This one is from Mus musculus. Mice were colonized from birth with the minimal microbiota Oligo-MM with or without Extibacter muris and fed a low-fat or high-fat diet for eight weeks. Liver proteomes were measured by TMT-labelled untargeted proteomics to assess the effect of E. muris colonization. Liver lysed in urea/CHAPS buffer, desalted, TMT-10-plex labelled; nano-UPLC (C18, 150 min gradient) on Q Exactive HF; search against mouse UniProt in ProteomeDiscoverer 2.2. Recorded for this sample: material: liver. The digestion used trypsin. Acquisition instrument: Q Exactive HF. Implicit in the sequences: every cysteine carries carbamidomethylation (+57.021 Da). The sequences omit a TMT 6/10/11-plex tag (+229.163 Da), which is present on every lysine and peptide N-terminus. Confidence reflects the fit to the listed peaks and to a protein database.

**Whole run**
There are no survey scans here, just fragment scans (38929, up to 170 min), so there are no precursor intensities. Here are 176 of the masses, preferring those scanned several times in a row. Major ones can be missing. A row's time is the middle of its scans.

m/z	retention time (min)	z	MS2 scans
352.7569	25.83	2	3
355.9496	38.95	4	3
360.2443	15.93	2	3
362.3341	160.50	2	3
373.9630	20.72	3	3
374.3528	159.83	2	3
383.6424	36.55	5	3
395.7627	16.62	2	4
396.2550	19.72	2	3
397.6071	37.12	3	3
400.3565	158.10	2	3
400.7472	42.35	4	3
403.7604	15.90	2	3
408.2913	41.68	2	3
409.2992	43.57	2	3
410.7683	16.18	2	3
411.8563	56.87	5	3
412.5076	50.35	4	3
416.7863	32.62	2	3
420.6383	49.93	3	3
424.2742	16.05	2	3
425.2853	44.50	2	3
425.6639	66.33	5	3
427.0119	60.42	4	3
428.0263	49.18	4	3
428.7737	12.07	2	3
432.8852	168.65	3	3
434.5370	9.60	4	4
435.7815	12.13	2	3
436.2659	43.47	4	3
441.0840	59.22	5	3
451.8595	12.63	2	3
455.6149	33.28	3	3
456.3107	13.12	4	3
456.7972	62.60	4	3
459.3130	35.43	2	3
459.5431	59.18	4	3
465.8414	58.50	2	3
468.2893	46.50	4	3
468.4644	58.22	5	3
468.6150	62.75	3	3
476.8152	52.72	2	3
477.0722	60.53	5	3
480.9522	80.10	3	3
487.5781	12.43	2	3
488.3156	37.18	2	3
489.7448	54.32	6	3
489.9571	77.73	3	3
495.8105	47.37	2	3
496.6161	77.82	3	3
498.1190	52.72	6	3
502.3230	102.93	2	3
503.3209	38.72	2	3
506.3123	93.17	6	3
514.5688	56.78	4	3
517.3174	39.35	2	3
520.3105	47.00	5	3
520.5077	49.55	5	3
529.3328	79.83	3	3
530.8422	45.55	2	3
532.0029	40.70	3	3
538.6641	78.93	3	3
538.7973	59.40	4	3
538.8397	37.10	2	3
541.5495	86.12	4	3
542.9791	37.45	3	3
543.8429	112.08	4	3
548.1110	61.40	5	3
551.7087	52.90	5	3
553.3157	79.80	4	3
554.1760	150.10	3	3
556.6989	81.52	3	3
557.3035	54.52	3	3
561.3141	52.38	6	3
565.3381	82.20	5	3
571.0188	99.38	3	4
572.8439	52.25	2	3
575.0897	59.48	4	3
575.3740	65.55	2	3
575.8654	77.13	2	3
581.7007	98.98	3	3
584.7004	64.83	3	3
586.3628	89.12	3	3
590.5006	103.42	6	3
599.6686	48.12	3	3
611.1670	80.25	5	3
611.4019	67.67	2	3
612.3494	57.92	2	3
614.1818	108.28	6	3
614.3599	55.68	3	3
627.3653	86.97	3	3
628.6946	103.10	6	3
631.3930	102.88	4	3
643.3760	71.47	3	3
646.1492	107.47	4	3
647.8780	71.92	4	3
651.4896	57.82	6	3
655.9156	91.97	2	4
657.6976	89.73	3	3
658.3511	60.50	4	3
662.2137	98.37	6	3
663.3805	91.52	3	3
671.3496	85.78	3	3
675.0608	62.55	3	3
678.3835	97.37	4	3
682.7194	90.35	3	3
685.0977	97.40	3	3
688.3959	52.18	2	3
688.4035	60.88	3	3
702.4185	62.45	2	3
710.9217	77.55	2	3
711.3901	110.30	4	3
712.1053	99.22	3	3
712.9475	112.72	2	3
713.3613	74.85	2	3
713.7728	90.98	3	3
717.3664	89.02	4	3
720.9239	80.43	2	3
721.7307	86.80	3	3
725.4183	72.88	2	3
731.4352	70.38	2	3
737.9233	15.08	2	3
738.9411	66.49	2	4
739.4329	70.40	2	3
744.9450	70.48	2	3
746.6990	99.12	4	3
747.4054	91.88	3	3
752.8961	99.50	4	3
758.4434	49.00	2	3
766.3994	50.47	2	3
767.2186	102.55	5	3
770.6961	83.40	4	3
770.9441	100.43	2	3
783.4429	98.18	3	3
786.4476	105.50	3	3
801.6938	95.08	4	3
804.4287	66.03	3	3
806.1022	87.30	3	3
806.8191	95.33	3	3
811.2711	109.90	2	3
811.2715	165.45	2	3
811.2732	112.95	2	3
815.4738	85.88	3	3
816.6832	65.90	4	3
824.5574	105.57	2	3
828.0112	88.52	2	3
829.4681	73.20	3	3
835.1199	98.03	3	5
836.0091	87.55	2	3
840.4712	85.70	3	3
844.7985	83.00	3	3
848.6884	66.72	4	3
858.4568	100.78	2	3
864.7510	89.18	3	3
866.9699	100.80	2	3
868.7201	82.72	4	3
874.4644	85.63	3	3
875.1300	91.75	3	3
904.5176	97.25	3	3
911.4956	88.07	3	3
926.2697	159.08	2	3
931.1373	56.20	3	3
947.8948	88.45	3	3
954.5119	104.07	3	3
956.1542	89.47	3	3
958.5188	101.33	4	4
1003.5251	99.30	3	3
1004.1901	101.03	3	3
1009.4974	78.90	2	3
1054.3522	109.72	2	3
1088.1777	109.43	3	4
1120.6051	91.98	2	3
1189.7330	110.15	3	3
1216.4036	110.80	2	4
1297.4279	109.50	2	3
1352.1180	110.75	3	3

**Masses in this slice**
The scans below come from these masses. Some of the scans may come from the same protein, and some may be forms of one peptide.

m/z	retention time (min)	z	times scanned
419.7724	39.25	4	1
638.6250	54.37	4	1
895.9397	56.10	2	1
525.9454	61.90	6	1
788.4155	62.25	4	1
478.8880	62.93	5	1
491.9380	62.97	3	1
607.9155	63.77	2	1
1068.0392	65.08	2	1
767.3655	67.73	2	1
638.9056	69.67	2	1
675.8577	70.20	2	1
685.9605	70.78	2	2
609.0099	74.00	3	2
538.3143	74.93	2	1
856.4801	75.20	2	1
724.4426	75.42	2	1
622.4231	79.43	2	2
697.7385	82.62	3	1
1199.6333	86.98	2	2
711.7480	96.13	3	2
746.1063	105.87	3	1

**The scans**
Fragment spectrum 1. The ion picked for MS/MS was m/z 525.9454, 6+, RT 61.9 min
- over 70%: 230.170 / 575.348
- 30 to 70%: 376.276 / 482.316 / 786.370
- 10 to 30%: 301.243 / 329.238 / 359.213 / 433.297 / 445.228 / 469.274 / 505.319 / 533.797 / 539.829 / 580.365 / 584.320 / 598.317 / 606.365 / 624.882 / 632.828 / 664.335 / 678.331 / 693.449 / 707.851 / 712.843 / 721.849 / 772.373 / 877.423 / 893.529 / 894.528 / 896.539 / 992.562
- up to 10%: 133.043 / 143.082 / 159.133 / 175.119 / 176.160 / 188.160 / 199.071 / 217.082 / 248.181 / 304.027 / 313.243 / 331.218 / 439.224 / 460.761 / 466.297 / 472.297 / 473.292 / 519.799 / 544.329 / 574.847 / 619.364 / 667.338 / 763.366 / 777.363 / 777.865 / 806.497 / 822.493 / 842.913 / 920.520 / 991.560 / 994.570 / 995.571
Suggested sequence: VHTVRDEECSELSMVADKTEK (confidence 0.99)
Protein: Major urinary protein 17 (Mup17, B5X0G2)
What each peak is:
* 133.043 = C(cam) immonium
* 199.071 = int SE-H2O
* 217.082 = int SE
* 230.170 = whole tag
* 301.243 = a1
* 329.238 = b1
* 376.276 = y1
* 460.761 = b6-NH3^2
* 466.297 = b2
* 469.274 = b6^2
* 473.292 = int DK
* 482.316 = y4^2
* 505.319 = y2
* 533.797 = b7^2
* 539.829 = y5^2
* 544.329 = int ADK
* 575.348 = y6^2
* 598.317 = b8^2
* 606.365 = y3
* 624.882 = y7^2
* 678.331 = b9^2
* 712.843 = b10-H2O^2
* 721.849 = b10^2
* 777.363 = b11-H2O^2
* 777.865 = b11-H2O^2 isotope
* 786.370 = b11^2
* 842.913 = b12^2
* 877.423 = b13-H2O^2
* 920.520 = b6-NH3

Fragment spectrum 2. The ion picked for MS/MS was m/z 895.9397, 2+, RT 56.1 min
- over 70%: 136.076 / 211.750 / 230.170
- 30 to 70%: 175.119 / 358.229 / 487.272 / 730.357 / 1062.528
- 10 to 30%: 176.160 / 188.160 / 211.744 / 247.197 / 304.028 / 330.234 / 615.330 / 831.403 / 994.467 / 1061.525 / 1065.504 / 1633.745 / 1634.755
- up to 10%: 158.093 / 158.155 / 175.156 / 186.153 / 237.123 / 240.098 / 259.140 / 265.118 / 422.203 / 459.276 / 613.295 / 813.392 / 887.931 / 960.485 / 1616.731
Suggested sequence: QEQDTYALSSYTR (confidence 0.99)
Protein: Acetyl-CoA acetyltransferase, mitochondrial (Acat1, Q8QZT1)
What each peak is:
* 136.076 = Y immonium
* 158.093 = y1-NH3
* 175.119 = y1
* 230.170 = whole tag
* 237.123 = int TY-CO
* 259.140 = y2-NH3
* 265.118 = int TY
* 330.234 = a1
* 358.229 = b1
* 422.203 = y3-NH3
* 459.276 = a2
* 487.272 = b2
* 613.295 = y5
* 615.330 = b3
* 730.357 = b4
* 813.392 = b5-H2O
* 831.403 = b5
* 960.485 = y8
* 994.467 = b6
* 1061.525 = y9
* 1062.528 = y9 isotope
* 1065.504 = b7

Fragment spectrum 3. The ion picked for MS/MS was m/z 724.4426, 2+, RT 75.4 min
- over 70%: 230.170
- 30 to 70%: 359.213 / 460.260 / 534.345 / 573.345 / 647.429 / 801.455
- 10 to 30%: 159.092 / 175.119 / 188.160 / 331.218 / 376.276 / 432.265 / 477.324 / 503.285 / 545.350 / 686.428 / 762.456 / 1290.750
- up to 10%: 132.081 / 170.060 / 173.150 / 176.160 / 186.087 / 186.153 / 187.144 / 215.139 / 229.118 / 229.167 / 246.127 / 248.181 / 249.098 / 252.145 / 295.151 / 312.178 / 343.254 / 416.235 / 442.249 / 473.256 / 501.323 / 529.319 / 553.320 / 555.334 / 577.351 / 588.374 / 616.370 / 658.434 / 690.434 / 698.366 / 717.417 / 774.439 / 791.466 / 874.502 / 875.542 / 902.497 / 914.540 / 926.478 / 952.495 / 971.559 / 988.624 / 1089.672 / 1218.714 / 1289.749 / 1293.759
Suggested sequence: ETLIDLGTK (confidence 0.99)
Protein: Carbamoyl-phosphate synthase [ammonia], mitochondrial (Cps1, Q8C196)
What each peak is:
* 187.144 = int TL-CO
* 215.139 = int TL
* 229.118 = int ID
* 230.170 = whole tag
* 331.218 = a1
* 359.213 = b1
* 376.276 = y1
* 432.265 = a2
* 442.249 = b2-H2O
* 460.260 = b2
* 477.324 = y2
* 534.345 = y3
* 555.334 = b3-H2O
* 573.345 = b3
* 647.429 = y4
* 658.434 = a4
* 686.428 = b4
* 762.456 = y5
* 801.455 = b5
* 875.542 = y6
* 914.540 = b6
* 971.559 = b7
* 988.624 = y7
* 1089.672 = y8
Further peaks fit a co-eluting peptide: LCLTGQWEAAQELQHR, 3+, precursor 723.71. Ions: y1 175.119, y2 312.178, b2 503.285, y4 553.320, b3 616.370, b4 717.417, b5 774.439, b6 902.497, y8 952.495

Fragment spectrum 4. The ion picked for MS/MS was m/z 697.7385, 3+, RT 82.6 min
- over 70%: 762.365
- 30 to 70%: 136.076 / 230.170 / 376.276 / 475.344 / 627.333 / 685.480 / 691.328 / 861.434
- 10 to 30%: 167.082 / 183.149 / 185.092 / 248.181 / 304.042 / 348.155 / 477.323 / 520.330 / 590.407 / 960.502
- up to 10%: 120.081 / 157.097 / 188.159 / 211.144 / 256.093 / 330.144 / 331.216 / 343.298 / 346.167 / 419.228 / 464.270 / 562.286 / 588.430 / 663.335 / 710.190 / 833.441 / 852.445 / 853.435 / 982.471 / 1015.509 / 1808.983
Suggested sequence: TCAEAVVPSYVPIVK (confidence 0.99)
Protein: Oxygen-dependent coproporphyrinogen-III oxidase, mitochondrial (Cpox, P36552)
What each peak is:
* 136.076 = Y immonium
* 157.097 = int PS-CO
* 167.082 = int PS-H2O
* 183.149 = int PI-CO
* 185.092 = int PS
* 211.144 = int PI
* 230.170 = whole tag
* 330.144 = int PSY-H2O
* 331.216 = b1
* 348.155 = int PSY
* 376.276 = y1
* 475.344 = y2
* 562.286 = b3
* 588.430 = y3
* 663.335 = a4
* 685.480 = y4
* 691.328 = b4
* 762.365 = b5
* 833.441 = a6
* 861.434 = b6
* 960.502 = b7

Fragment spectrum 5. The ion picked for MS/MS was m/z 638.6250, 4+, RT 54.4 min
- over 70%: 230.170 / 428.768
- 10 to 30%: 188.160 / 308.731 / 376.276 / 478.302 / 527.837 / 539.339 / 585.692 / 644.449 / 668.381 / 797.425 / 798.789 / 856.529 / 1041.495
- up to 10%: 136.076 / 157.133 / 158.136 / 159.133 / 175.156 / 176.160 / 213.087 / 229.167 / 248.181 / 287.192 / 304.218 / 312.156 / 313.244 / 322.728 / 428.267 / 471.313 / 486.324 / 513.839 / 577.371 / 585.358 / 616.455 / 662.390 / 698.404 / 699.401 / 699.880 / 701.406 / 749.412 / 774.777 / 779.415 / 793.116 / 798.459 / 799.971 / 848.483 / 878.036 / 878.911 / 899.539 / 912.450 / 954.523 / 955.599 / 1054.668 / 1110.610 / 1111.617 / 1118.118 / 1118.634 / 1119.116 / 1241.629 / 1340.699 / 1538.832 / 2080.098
Suggested sequence: GKPDVVVKEDEEYK (confidence 0.99)
Protein: Acetyl-CoA acetyltransferase, mitochondrial (Acat1, Q8QZT1)
What each peak is:
* 136.076 = Y immonium
* 213.087 = int PD
* 230.170 = whole tag
* 287.192 = b1
* 312.156 = int PDV
* 322.728 = b2^2
* 376.276 = y1
* 428.768 = b4^2
* 478.302 = b5^2
* 527.837 = b6^2
* 539.339 = y2
* 577.371 = b7^2
* 585.692 = b10^3
* 616.455 = a2
* 644.449 = b2
* 668.381 = y3
* 699.880 = y7^2
* 701.406 = int VKED
* 749.412 = y8^2
* 779.415 = y4-H2O
* 797.425 = y4
* 848.483 = y10^2
* 856.529 = b4
* 878.036 = b10^2
* 912.450 = y5
* 954.523 = y12^2
* 955.599 = b5
* 1041.495 = y6
* 1054.668 = b6

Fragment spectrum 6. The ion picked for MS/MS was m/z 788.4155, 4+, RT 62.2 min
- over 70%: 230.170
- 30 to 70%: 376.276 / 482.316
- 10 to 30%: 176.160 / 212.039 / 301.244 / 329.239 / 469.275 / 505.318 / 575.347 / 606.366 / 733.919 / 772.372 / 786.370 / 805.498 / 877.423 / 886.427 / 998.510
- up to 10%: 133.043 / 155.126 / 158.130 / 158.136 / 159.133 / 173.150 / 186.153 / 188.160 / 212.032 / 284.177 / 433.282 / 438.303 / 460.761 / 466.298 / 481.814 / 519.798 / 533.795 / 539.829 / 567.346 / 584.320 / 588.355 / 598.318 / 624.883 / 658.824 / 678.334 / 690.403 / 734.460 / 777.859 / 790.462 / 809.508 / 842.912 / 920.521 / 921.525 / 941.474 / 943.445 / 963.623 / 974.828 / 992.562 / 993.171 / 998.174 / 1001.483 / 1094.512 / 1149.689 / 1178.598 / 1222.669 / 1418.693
Same neutral mass as scan 1, in a different charge state and at about the same time. Shared peaks include scan 1's b12^2, y1, y2, y3, y4^2, y5^2, y6^2 and y7^2.
Suggested sequence: VHTVRDEECSELSMVADKTEK (confidence 0.99)
Protein: Major urinary protein 17 (Mup17, B5X0G2)
What each peak is:
* 133.043 = C(cam) immonium
* 230.170 = whole tag
* 284.177 = b3^2
* 301.244 = a1
* 329.239 = b1
* 376.276 = y1
* 438.303 = a2
* 460.761 = b6-NH3^2
* 466.298 = b2
* 469.275 = b6^2
* 482.316 = y4^2
* 505.318 = y2
* 533.795 = b7^2
* 539.829 = y5^2
* 567.346 = b3
* 575.347 = y6^2
* 588.355 = y3-H2O
* 598.318 = b8^2
* 606.366 = y3
* 624.883 = y7^2
* 678.334 = b9^2
* 690.403 = y8^2
* 733.919 = y9^2
* 777.859 = b11-NH3^2
* 786.370 = b11^2
* 790.462 = y10^2
* 842.912 = b12^2
* 877.423 = b13-H2O^2
* 886.427 = b13^2
* 920.521 = b6-NH3
* 941.474 = y20^3
* 963.623 = y4
* 1001.483 = b15^2
* 1094.512 = b17^2
* 1149.689 = y6
* 1178.598 = b8-NH3

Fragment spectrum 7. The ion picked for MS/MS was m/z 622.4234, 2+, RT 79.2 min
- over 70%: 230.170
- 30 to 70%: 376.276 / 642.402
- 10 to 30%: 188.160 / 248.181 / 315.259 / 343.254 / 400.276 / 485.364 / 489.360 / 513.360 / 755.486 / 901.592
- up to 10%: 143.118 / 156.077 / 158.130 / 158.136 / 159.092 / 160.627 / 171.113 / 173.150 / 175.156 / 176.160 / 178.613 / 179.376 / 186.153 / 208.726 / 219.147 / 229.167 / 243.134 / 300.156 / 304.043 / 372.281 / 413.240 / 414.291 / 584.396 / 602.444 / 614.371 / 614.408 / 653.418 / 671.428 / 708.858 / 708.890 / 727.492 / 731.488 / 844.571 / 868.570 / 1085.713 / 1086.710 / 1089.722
Suggested sequence: IGIEIIK (confidence 0.99)
Protein: 60 kDa heat shock protein, mitochondrial (Hspd1, P63038)
What each peak is:
* 143.118 = int GI-CO
* 171.113 = int GI
* 230.170 = whole tag
* 243.134 = int IE
* 300.156 = int GIE
* 315.259 = a1
* 343.254 = b1
* 372.281 = a2
* 376.276 = y1
* 400.276 = b2
* 413.240 = int GIEI
* 485.364 = a3
* 489.360 = y2
* 513.360 = b3
* 602.444 = y3
* 614.408 = a4
* 642.402 = b4
* 727.492 = a5
* 731.488 = y4
* 755.486 = b5
* 844.571 = y5
* 868.570 = b6
* 901.592 = y6

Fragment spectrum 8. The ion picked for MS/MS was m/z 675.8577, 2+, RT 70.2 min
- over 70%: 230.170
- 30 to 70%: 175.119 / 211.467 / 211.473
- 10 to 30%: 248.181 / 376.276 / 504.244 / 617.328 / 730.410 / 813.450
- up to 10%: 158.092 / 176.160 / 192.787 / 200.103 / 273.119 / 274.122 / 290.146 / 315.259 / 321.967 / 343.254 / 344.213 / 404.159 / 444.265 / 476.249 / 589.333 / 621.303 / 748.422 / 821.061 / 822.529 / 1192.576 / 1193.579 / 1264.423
Suggested sequence: NCLLTVMDR (confidence 0.99)
Protein: Thyroid hormone-inducible hepatic protein (Thrsp, Q62264)
What each peak is:
* 158.092 = y1-NH3
* 175.119 = y1
* 230.170 = whole tag
* 273.119 = y2-NH3
* 290.146 = y2
* 344.213 = b1
* 404.159 = y3-NH3
* 476.249 = a2
* 504.244 = b2
* 589.333 = a3
* 617.328 = b3
* 621.303 = y5
* 730.410 = b4
* 813.450 = b5-H2O

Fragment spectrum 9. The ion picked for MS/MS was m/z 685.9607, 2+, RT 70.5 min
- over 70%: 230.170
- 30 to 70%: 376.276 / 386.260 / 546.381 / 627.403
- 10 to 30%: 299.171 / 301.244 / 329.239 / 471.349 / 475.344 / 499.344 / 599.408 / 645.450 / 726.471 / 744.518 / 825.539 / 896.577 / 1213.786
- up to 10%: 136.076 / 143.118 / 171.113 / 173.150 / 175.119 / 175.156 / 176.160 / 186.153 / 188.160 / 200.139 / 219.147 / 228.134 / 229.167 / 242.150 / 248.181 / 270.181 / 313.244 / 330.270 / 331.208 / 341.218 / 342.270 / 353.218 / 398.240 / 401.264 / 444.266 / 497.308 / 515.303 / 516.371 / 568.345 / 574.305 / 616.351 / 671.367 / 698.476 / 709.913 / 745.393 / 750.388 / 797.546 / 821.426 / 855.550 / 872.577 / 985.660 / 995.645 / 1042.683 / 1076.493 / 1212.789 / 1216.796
Suggested sequence: VGLQVVAVK (confidence 0.99)
Protein: 60 kDa heat shock protein, mitochondrial (Hspd1, P63038)
What each peak is:
* 143.118 = int GL-CO
* 171.113 = int GL
* 200.139 = int QV-CO
* 228.134 = int QV
* 230.170 = whole tag
* 242.150 = int LQ
* 270.181 = int VVA
* 299.171 = int GLQ
* 301.244 = a1
* 329.239 = b1
* 341.218 = int LQV
* 376.276 = y1
* 386.260 = b2
* 398.240 = int GLQV
* 471.349 = a3
* 475.344 = y2
* 499.344 = b3
* 546.381 = y3
* 599.408 = a4
* 627.403 = b4
* 645.450 = y4
* 698.476 = a5
* 726.471 = b5
* 744.518 = y5
* 797.546 = a6
* 825.539 = b6
* 855.550 = y6-NH3
* 872.577 = y6
* 896.577 = b7
* 985.660 = y7
* 995.645 = b8
* 1042.683 = y8

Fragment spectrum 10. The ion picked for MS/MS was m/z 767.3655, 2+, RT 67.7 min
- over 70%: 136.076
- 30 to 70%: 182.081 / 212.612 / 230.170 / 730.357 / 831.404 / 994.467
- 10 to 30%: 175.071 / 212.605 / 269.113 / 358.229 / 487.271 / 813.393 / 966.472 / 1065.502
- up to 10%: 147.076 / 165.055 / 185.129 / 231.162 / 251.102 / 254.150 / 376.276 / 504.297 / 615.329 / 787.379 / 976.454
Against scan 2, the neutral mass is about 257.15 Da lighter. Shared peaks include scan 2's b1, b2, b3, b4, b5, b6 and b7.
Suggested sequence: QEQDTYALSSY (confidence 0.99)
Protein: Acetyl-CoA acetyltransferase, mitochondrial (Acat1, Q8QZT1)
What each peak is:
* 136.076 = Y immonium
* 147.076 = int SS-CO
* 175.071 = int SS
* 182.081 = y1
* 185.129 = int AL
* 230.170 = whole tag
* 251.102 = y2-H2O
* 269.113 = y2
* 358.229 = b1
* 487.271 = b2
* 615.329 = b3
* 730.357 = b4
* 813.393 = b5-H2O
* 831.404 = b5
* 966.472 = a6
* 976.454 = b6-H2O
* 994.467 = b6
* 1065.502 = b7

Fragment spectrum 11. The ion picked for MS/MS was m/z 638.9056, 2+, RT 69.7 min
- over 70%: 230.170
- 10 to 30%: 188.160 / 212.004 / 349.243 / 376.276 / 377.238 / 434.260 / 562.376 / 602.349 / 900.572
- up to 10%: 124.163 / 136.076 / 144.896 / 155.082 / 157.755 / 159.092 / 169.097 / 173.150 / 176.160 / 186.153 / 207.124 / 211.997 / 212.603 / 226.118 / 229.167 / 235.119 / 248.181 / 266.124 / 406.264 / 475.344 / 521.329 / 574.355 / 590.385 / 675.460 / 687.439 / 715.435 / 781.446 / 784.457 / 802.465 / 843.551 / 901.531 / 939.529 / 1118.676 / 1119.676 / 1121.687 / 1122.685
Suggested sequence: FGPALSVK (confidence 0.99)
Protein: Polyadenylate-binding protein 1 (Pabpc1, P29341)
What each peak is:
* 226.118 = int GPA
* 230.170 = whole tag
* 349.243 = a1
* 376.276 = y1
* 377.238 = b1
* 406.264 = a2
* 434.260 = b2
* 475.344 = y2
* 562.376 = y3
* 574.355 = a4
* 602.349 = b4
* 675.460 = y4
* 687.439 = a5
* 715.435 = b5
* 784.457 = b6-H2O
* 802.465 = b6
* 843.551 = y6
* 900.572 = y7
* 901.531 = b7

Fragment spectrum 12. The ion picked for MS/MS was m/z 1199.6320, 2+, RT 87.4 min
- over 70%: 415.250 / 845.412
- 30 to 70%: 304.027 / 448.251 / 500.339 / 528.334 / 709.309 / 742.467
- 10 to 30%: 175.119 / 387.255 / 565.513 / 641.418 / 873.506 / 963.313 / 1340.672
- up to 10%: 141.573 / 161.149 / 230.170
Suggested sequence: GQILTMANPIIGN(+0.98)GGAPDTTAR (confidence 0.90)
Protein: Carbamoyl-phosphate synthase [ammonia], mitochondrial (Cps1, Q8C196)
What each peak is:
* 175.119 = y1
* 230.170 = whole tag
* 387.255 = a2
* 415.250 = b2
* 448.251 = y4
* 500.339 = a3
* 528.334 = b3
* 641.418 = b4
* 742.467 = b5
* 845.412 = y9
* 873.506 = b6
* 1340.672 = y14

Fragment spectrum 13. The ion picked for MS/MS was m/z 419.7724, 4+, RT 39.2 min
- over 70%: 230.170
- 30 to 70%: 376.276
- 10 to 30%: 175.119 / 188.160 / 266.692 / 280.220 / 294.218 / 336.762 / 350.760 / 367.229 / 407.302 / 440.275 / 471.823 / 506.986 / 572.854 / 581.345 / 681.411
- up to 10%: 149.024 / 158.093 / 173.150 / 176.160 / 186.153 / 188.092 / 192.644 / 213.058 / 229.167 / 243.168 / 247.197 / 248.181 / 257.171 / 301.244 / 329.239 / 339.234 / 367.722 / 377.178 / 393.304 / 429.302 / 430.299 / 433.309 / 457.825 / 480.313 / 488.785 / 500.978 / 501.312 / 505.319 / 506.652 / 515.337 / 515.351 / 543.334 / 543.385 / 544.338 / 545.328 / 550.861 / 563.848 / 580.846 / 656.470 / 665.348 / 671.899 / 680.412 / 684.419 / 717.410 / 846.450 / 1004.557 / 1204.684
Suggested sequence: KILESDRK (confidence 0.99)
Protein: Carbamoyl-phosphate synthase [ammonia], mitochondrial (Cps1, Q8C196)
What each peak is:
* 230.170 = whole tag
* 266.692 = y2^2
* 294.218 = b1^2
* 350.760 = b2^2
* 367.722 = y4^2
* 376.276 = y1
* 407.302 = b3^2
* 471.823 = b4^2
* 488.785 = y6^2
* 515.337 = b5^2
* 515.351 = y2-NH3
* 545.328 = y7^2
* 563.848 = b6-H2O^2
* 572.854 = b6^2
* 717.410 = y4-NH3
* 846.450 = y5-NH3

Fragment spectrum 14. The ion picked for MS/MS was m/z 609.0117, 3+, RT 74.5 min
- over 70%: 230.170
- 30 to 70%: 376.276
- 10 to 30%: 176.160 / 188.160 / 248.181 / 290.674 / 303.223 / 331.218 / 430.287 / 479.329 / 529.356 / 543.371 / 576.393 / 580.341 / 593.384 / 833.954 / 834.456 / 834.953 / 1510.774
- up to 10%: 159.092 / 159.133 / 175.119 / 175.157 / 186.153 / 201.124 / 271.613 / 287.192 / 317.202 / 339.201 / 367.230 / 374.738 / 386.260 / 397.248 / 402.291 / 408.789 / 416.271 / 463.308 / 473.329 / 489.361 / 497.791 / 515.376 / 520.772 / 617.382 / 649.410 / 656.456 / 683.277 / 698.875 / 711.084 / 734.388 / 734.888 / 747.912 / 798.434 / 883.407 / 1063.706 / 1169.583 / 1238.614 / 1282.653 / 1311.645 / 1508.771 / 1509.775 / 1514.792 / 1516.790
Suggested sequence: TVIIEQSWGSPK with a sodium ion in place of a proton (+21.982 Da) (unlocalised) (confidence 0.90)
Protein: 60 kDa heat shock protein, mitochondrial (Hspd1, P63038)
What each peak is:
* 159.092 = W immonium
* 230.170 = whole tag
* 303.223 = a1
* 331.218 = b1
* 376.276 = y1
* 402.291 = a2
* 430.287 = b2
* 473.329 = y2
* 515.376 = a3
* 543.371 = b3
* 617.382 = y4
* 656.456 = b4
* 747.912 = y11^2
* 1169.583 = y8
* 1282.653 = y9

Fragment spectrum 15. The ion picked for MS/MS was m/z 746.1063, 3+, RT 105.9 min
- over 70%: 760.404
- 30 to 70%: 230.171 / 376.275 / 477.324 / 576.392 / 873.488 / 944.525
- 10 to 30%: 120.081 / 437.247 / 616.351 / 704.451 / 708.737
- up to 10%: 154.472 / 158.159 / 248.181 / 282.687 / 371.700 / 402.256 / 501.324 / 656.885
Suggested sequence: TAVDSGIALLTNFQVTK (confidence 0.99)
Protein: Carbamoyl-phosphate synthase [ammonia], mitochondrial (Cps1, Q8C196)
What each peak is:
* 120.081 = F immonium
* 230.171 = whole tag
* 376.275 = y1
* 402.256 = b2
* 477.324 = y2
* 501.324 = b3
* 576.392 = y3
* 616.351 = b4
* 704.451 = y4
* 760.404 = b6
* 873.488 = b7
* 944.525 = b8

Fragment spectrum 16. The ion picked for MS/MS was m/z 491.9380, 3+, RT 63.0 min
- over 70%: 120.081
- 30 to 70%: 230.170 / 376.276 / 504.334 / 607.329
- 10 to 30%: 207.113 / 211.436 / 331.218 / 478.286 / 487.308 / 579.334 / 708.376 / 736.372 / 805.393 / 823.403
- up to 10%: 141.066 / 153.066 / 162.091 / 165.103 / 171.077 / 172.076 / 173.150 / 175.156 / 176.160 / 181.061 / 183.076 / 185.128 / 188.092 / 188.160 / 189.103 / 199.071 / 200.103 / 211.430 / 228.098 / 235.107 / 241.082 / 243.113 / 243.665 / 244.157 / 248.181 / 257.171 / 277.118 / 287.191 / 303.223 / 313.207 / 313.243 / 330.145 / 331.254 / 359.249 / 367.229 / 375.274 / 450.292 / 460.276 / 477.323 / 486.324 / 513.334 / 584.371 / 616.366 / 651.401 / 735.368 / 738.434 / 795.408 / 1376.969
Suggested sequence: TFEESFQK (confidence 0.99)
Protein: Carbamoyl-phosphate synthase [ammonia], mitochondrial (Cps1, Q8C196)
What each peak is:
* 120.081 = F immonium
* 207.113 = int SF-CO
* 230.170 = whole tag
* 235.107 = int SF
* 244.157 = y2-NH3^2
* 277.118 = int FE
* 303.223 = a1
* 331.218 = b1
* 359.249 = y1-NH3
* 376.276 = y1
* 450.292 = a2
* 460.276 = b2-H2O
* 478.286 = b2
* 486.324 = y2-H2O
* 487.308 = y2-NH3
* 504.334 = y2
* 579.334 = a3
* 607.329 = b3
* 651.401 = y3
* 708.376 = a4
* 736.372 = b4
* 738.434 = y4
* 795.408 = a5
* 805.393 = b5-H2O
* 823.403 = b5

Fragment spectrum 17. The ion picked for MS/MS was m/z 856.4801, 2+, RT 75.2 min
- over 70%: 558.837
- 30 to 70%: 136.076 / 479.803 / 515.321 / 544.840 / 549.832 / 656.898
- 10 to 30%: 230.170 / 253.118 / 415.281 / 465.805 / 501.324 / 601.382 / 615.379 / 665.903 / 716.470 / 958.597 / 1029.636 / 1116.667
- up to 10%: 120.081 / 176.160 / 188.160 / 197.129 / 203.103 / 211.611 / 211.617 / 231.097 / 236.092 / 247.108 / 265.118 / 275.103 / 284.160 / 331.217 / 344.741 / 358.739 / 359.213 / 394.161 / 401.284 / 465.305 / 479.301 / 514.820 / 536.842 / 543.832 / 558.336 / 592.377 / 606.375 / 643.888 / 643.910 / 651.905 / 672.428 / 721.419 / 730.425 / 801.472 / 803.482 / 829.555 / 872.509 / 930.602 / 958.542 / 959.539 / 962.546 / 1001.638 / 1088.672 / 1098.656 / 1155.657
Suggested sequence: EKLEASITEYA (confidence 0.99)
Protein: Thioredoxin (Txn, P10639)
What each peak is:
* 136.076 = Y immonium
* 203.103 = int TE-CO
* 230.170 = whole tag
* 231.097 = int TE
* 253.118 = y2
* 331.217 = a1
* 359.213 = b1
* 394.161 = int TEY
* 515.321 = b5^2
* 549.832 = b6-H2O^2
* 558.837 = b6^2
* 606.375 = b7-H2O^2
* 615.379 = b7^2
* 656.898 = b8-H2O^2
* 665.903 = b8^2
* 716.470 = b2
* 721.419 = b9-H2O^2
* 730.425 = b9^2
* 829.555 = b3
* 930.602 = a4
* 958.597 = b4
* 1001.638 = a5
* 1029.636 = b5
* 1088.672 = a6
* 1098.656 = b6-H2O
* 1116.667 = b6

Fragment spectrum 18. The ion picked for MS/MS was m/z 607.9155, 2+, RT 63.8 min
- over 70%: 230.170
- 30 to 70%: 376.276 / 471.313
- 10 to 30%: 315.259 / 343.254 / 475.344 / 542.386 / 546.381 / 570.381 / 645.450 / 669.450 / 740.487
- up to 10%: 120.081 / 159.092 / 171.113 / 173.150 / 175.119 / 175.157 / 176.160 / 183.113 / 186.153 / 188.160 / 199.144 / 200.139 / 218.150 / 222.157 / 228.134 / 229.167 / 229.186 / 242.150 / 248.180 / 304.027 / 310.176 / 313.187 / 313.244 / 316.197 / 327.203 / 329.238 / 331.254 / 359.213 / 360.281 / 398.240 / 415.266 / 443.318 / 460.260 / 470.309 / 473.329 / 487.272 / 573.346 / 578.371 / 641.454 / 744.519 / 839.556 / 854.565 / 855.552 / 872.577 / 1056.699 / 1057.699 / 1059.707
Against scan 9, this peptide measures about 156.09 Da lighter. Shared peaks include that scan's y1, y2, y3, y4, y5 and y6. Shifted by that mass: that scan's b3 to 343.254 (b1 here), b4 to 471.313 (b2 here), b5 to 570.381 (b3 here), b6 to 669.450 (b4 here), b7 to 740.487 (b5 here).
Suggested sequence: LQVVAVK (confidence 0.99)
Protein: 60 kDa heat shock protein, mitochondrial (Hspd1, P63038)
What each peak is:
* 171.113 = int VA
* 199.144 = int VV
* 200.139 = int QV-CO
* 228.134 = int QV
* 230.170 = whole tag
* 315.259 = a1
* 327.203 = int QVV
* 343.254 = b1
* 376.276 = y1
* 398.240 = int QVVA
* 443.318 = a2
* 471.313 = b2
* 475.344 = y2
* 542.386 = a3
* 546.381 = y3
* 570.381 = b3
* 641.454 = a4
* 645.450 = y4
* 669.450 = b4
* 740.487 = b5
* 744.519 = y5
* 839.556 = b6
* 855.552 = y6-NH3
* 872.577 = y6

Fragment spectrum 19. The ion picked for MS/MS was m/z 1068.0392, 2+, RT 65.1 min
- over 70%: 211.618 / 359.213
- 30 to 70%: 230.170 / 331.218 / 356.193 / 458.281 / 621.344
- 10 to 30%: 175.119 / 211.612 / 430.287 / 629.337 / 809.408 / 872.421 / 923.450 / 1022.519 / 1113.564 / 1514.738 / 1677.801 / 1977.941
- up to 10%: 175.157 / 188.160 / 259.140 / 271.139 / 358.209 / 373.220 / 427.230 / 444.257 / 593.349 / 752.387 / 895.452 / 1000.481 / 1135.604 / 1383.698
Suggested sequence: EVYMGNVIQGGEGQAPTR (confidence 0.99)
Protein: Acetyl-CoA acetyltransferase, mitochondrial (Acat1, Q8QZT1)
What each peak is:
* 175.119 = y1
* 230.170 = whole tag
* 259.140 = y2-NH3
* 271.139 = int GNV
* 331.218 = a1
* 356.193 = y3-NH3
* 359.213 = b1
* 373.220 = y3
* 427.230 = y4-NH3
* 430.287 = a2
* 444.257 = y4
* 458.281 = b2
* 593.349 = a3
* 621.344 = b3
* 629.337 = y6
* 752.387 = b4
* 809.408 = b5
* 872.421 = y9
* 895.452 = a6
* 923.450 = b6
* 1000.481 = y10
* 1022.519 = b7
* 1113.564 = y11
* 1135.604 = b8
* 1383.698 = y14
* 1514.738 = y15
* 1677.801 = y16

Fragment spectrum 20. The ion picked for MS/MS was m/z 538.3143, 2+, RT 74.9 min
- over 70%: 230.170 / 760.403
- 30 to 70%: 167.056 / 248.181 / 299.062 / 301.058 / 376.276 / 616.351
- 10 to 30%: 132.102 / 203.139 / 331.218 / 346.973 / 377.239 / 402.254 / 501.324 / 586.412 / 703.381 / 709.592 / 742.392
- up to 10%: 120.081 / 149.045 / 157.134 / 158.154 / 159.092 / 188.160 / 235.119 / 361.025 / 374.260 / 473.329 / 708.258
Against scan 15, the neutral mass is about 1160.68 Da lighter. Recurring here: that scan's b2, b3, b4 and b6.
Suggested sequence: TAVDSGIAL (confidence 0.99)
Protein: Carbamoyl-phosphate synthase [ammonia], mitochondrial (Cps1, Q8C196)
What each peak is:
* 132.102 = y1
* 203.139 = y2
* 230.170 = whole tag
* 331.218 = b1
* 374.260 = a2
* 402.254 = b2
* 473.329 = a3
* 501.324 = b3
* 616.351 = b4
* 703.381 = b5
* 742.392 = b6-H2O
* 760.403 = b6

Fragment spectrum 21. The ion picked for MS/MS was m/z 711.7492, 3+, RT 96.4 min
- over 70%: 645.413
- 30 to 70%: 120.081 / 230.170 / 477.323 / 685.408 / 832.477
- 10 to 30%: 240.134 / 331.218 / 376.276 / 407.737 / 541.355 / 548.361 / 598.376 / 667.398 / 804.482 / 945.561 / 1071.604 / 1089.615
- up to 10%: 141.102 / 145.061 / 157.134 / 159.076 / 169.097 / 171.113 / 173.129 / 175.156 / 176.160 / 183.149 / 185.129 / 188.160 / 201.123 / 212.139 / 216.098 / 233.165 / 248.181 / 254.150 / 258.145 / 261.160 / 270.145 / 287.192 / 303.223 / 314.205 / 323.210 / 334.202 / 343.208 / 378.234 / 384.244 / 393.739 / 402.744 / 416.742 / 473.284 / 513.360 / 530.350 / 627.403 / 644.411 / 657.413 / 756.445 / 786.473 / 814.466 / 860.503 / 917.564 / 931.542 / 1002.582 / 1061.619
Suggested sequence: TPIGSFLGSLASQPATK (confidence 0.99)
Protein: Acetyl-CoA acetyltransferase, mitochondrial (Acat1, Q8QZT1)
What each peak is:
* 120.081 = F immonium
* 141.102 = int PA-CO
* 145.061 = int GS
* 157.134 = int LA-CO
* 159.076 = int AS
* 169.097 = int PA
* 171.113 = int IG
* 173.129 = int SL-CO
* 185.129 = int LA
* 201.123 = int SL
* 216.098 = int SQ
* 230.170 = whole tag
* 233.165 = int FL-CO
* 240.134 = int IGS-H2O
* 258.145 = int IGS
* 261.160 = int FL
* 270.145 = int PAT
* 303.223 = a1
* 314.205 = y4-H2O^2
* 323.210 = y4^2
* 331.218 = b1
* 376.276 = y1
* 378.234 = y5-H2O^2
* 477.323 = y2
* 513.360 = a3
* 530.350 = y3-H2O
* 541.355 = b3
* 548.361 = y3
* 598.376 = b4
* 627.403 = y4-H2O
* 645.413 = y4
* 657.413 = a5
* 667.398 = b5-H2O
* 685.408 = b5
* 756.445 = y5-NH3
* 804.482 = a6
* 814.466 = b6-H2O
* 832.477 = b6
* 860.503 = y6
* 917.564 = a7
* 931.542 = y7
* 945.561 = b7
* 1002.582 = b8
* 1061.619 = a9
* 1071.604 = b9-H2O
* 1089.615 = b9

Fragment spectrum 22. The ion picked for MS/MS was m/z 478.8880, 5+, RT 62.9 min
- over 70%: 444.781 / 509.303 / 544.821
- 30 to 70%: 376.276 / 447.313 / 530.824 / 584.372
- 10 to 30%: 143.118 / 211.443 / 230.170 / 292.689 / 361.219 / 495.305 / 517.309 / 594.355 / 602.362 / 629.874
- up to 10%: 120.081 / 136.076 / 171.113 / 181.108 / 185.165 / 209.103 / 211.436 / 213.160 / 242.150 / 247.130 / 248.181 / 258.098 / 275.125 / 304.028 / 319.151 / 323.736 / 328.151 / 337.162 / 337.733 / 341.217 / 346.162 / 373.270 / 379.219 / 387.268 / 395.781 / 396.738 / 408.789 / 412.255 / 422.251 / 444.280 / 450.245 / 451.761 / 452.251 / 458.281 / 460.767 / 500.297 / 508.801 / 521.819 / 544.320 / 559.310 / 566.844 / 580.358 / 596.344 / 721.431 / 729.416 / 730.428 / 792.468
Suggested sequence: SKVDEAVAVLQAHHAK (confidence 0.99)
Protein: a variant or close relative of Polyadenylate-binding protein 1 (Pabpc1, P29341)
What each peak is:
* 143.118 = int AV-CO
* 171.113 = int AV
* 181.108 = int AH-CO
* 185.165 = int VL-CO
* 209.103 = int AH
* 213.160 = int VL
* 230.170 = whole tag
* 242.150 = int LQ
* 247.130 = int HH-CO
* 275.125 = int HH
* 292.689 = y3^2
* 337.162 = int QAH
* 337.733 = b2^2
* 341.217 = int VLQ
* 346.162 = int AHH
* 361.219 = y4^2
* 376.276 = y1
* 387.268 = b3^2
* 396.738 = y5^2
* 412.255 = int AVLQ
* 444.781 = b4^2
* 447.313 = y2
* 450.245 = int LQAH
* 452.251 = y6-NH3^2
* 460.767 = y6^2
* 500.297 = b5-H2O^2
* 509.303 = b5^2
* 517.309 = y7^2
* 544.821 = b6^2
* 566.844 = y8^2
* 584.372 = y3
* 594.355 = b7^2
* 602.362 = y9^2
* 629.874 = b8^2
* 721.431 = y4
* 792.468 = y5

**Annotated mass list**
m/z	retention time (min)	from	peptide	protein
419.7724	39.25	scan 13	KILESDRK	Cps1
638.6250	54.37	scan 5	GKPDVVVKEDEEYK	Acat1
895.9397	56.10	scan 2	QEQDTYALSSYTR	Acat1
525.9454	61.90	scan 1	VHTVRDEECSELSMVADKTEK	Mup17
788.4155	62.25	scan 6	VHTVRDEECSELSMVADKTEK	Mup17
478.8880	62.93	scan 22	SKVDEAVAVLQAHHAK	a variant or close relative of Pabpc1
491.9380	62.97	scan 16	TFEESFQK	Cps1
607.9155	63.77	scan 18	LQVVAVK	Hspd1
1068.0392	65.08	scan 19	EVYMGNVIQGGEGQAPTR	Acat1
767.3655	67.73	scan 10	QEQDTYALSSY	Acat1
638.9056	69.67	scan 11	FGPALSVK	Pabpc1
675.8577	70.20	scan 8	NCLLTVMDR	Thrsp
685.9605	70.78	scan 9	VGLQVVAVK	Hspd1
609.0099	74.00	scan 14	TVIIEQSWGSPK with a sodium ion in place of a proton (+21.982 Da) (unlocalised)	Hspd1
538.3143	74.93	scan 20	TAVDSGIAL	Cps1
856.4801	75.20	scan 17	EKLEASITEYA	Txn
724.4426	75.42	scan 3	ETLIDLGTK	Cps1
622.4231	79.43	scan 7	IGIEIIK	Hspd1
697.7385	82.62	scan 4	TCAEAVVPSYVPIVK	Cpox
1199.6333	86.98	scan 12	GQILTMANPIIGN(+0.98)GGAPDTTAR	Cps1
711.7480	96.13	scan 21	TPIGSFLGSLASQPATK	Acat1
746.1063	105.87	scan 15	TAVDSGIALLTNFQVTK	Cps1

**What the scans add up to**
- Scans 2, 5, 10, 19 and 21: 5 peptides of Acetyl-CoA acetyltransferase, mitochondrial (Acat1, Q8QZT1). These scans cover residues 47-63, 85-102, 206-218 and 241-254 of its 424 residues.
- Scans 3, 12, 13, 15, 16 and 20: 6 peptides of Carbamoyl-phosphate synthase [ammonia], mitochondrial (Cps1, Q8C196). These scans cover residues 91-112, 280-287, 604-612, 804-811 and 1455-1471 of its 1500 residues.
- Scans 7, 9, 14 and 18: 4 peptides of 60 kDa heat shock protein, mitochondrial (Hspd1, P63038). These scans cover residues 61-72, 293-301 and 463-469 of its 573 residues.
- Scans 11 and 22: 2 peptides of Polyadenylate-binding protein 1 (Pabpc1, P29341) or of its close relatives.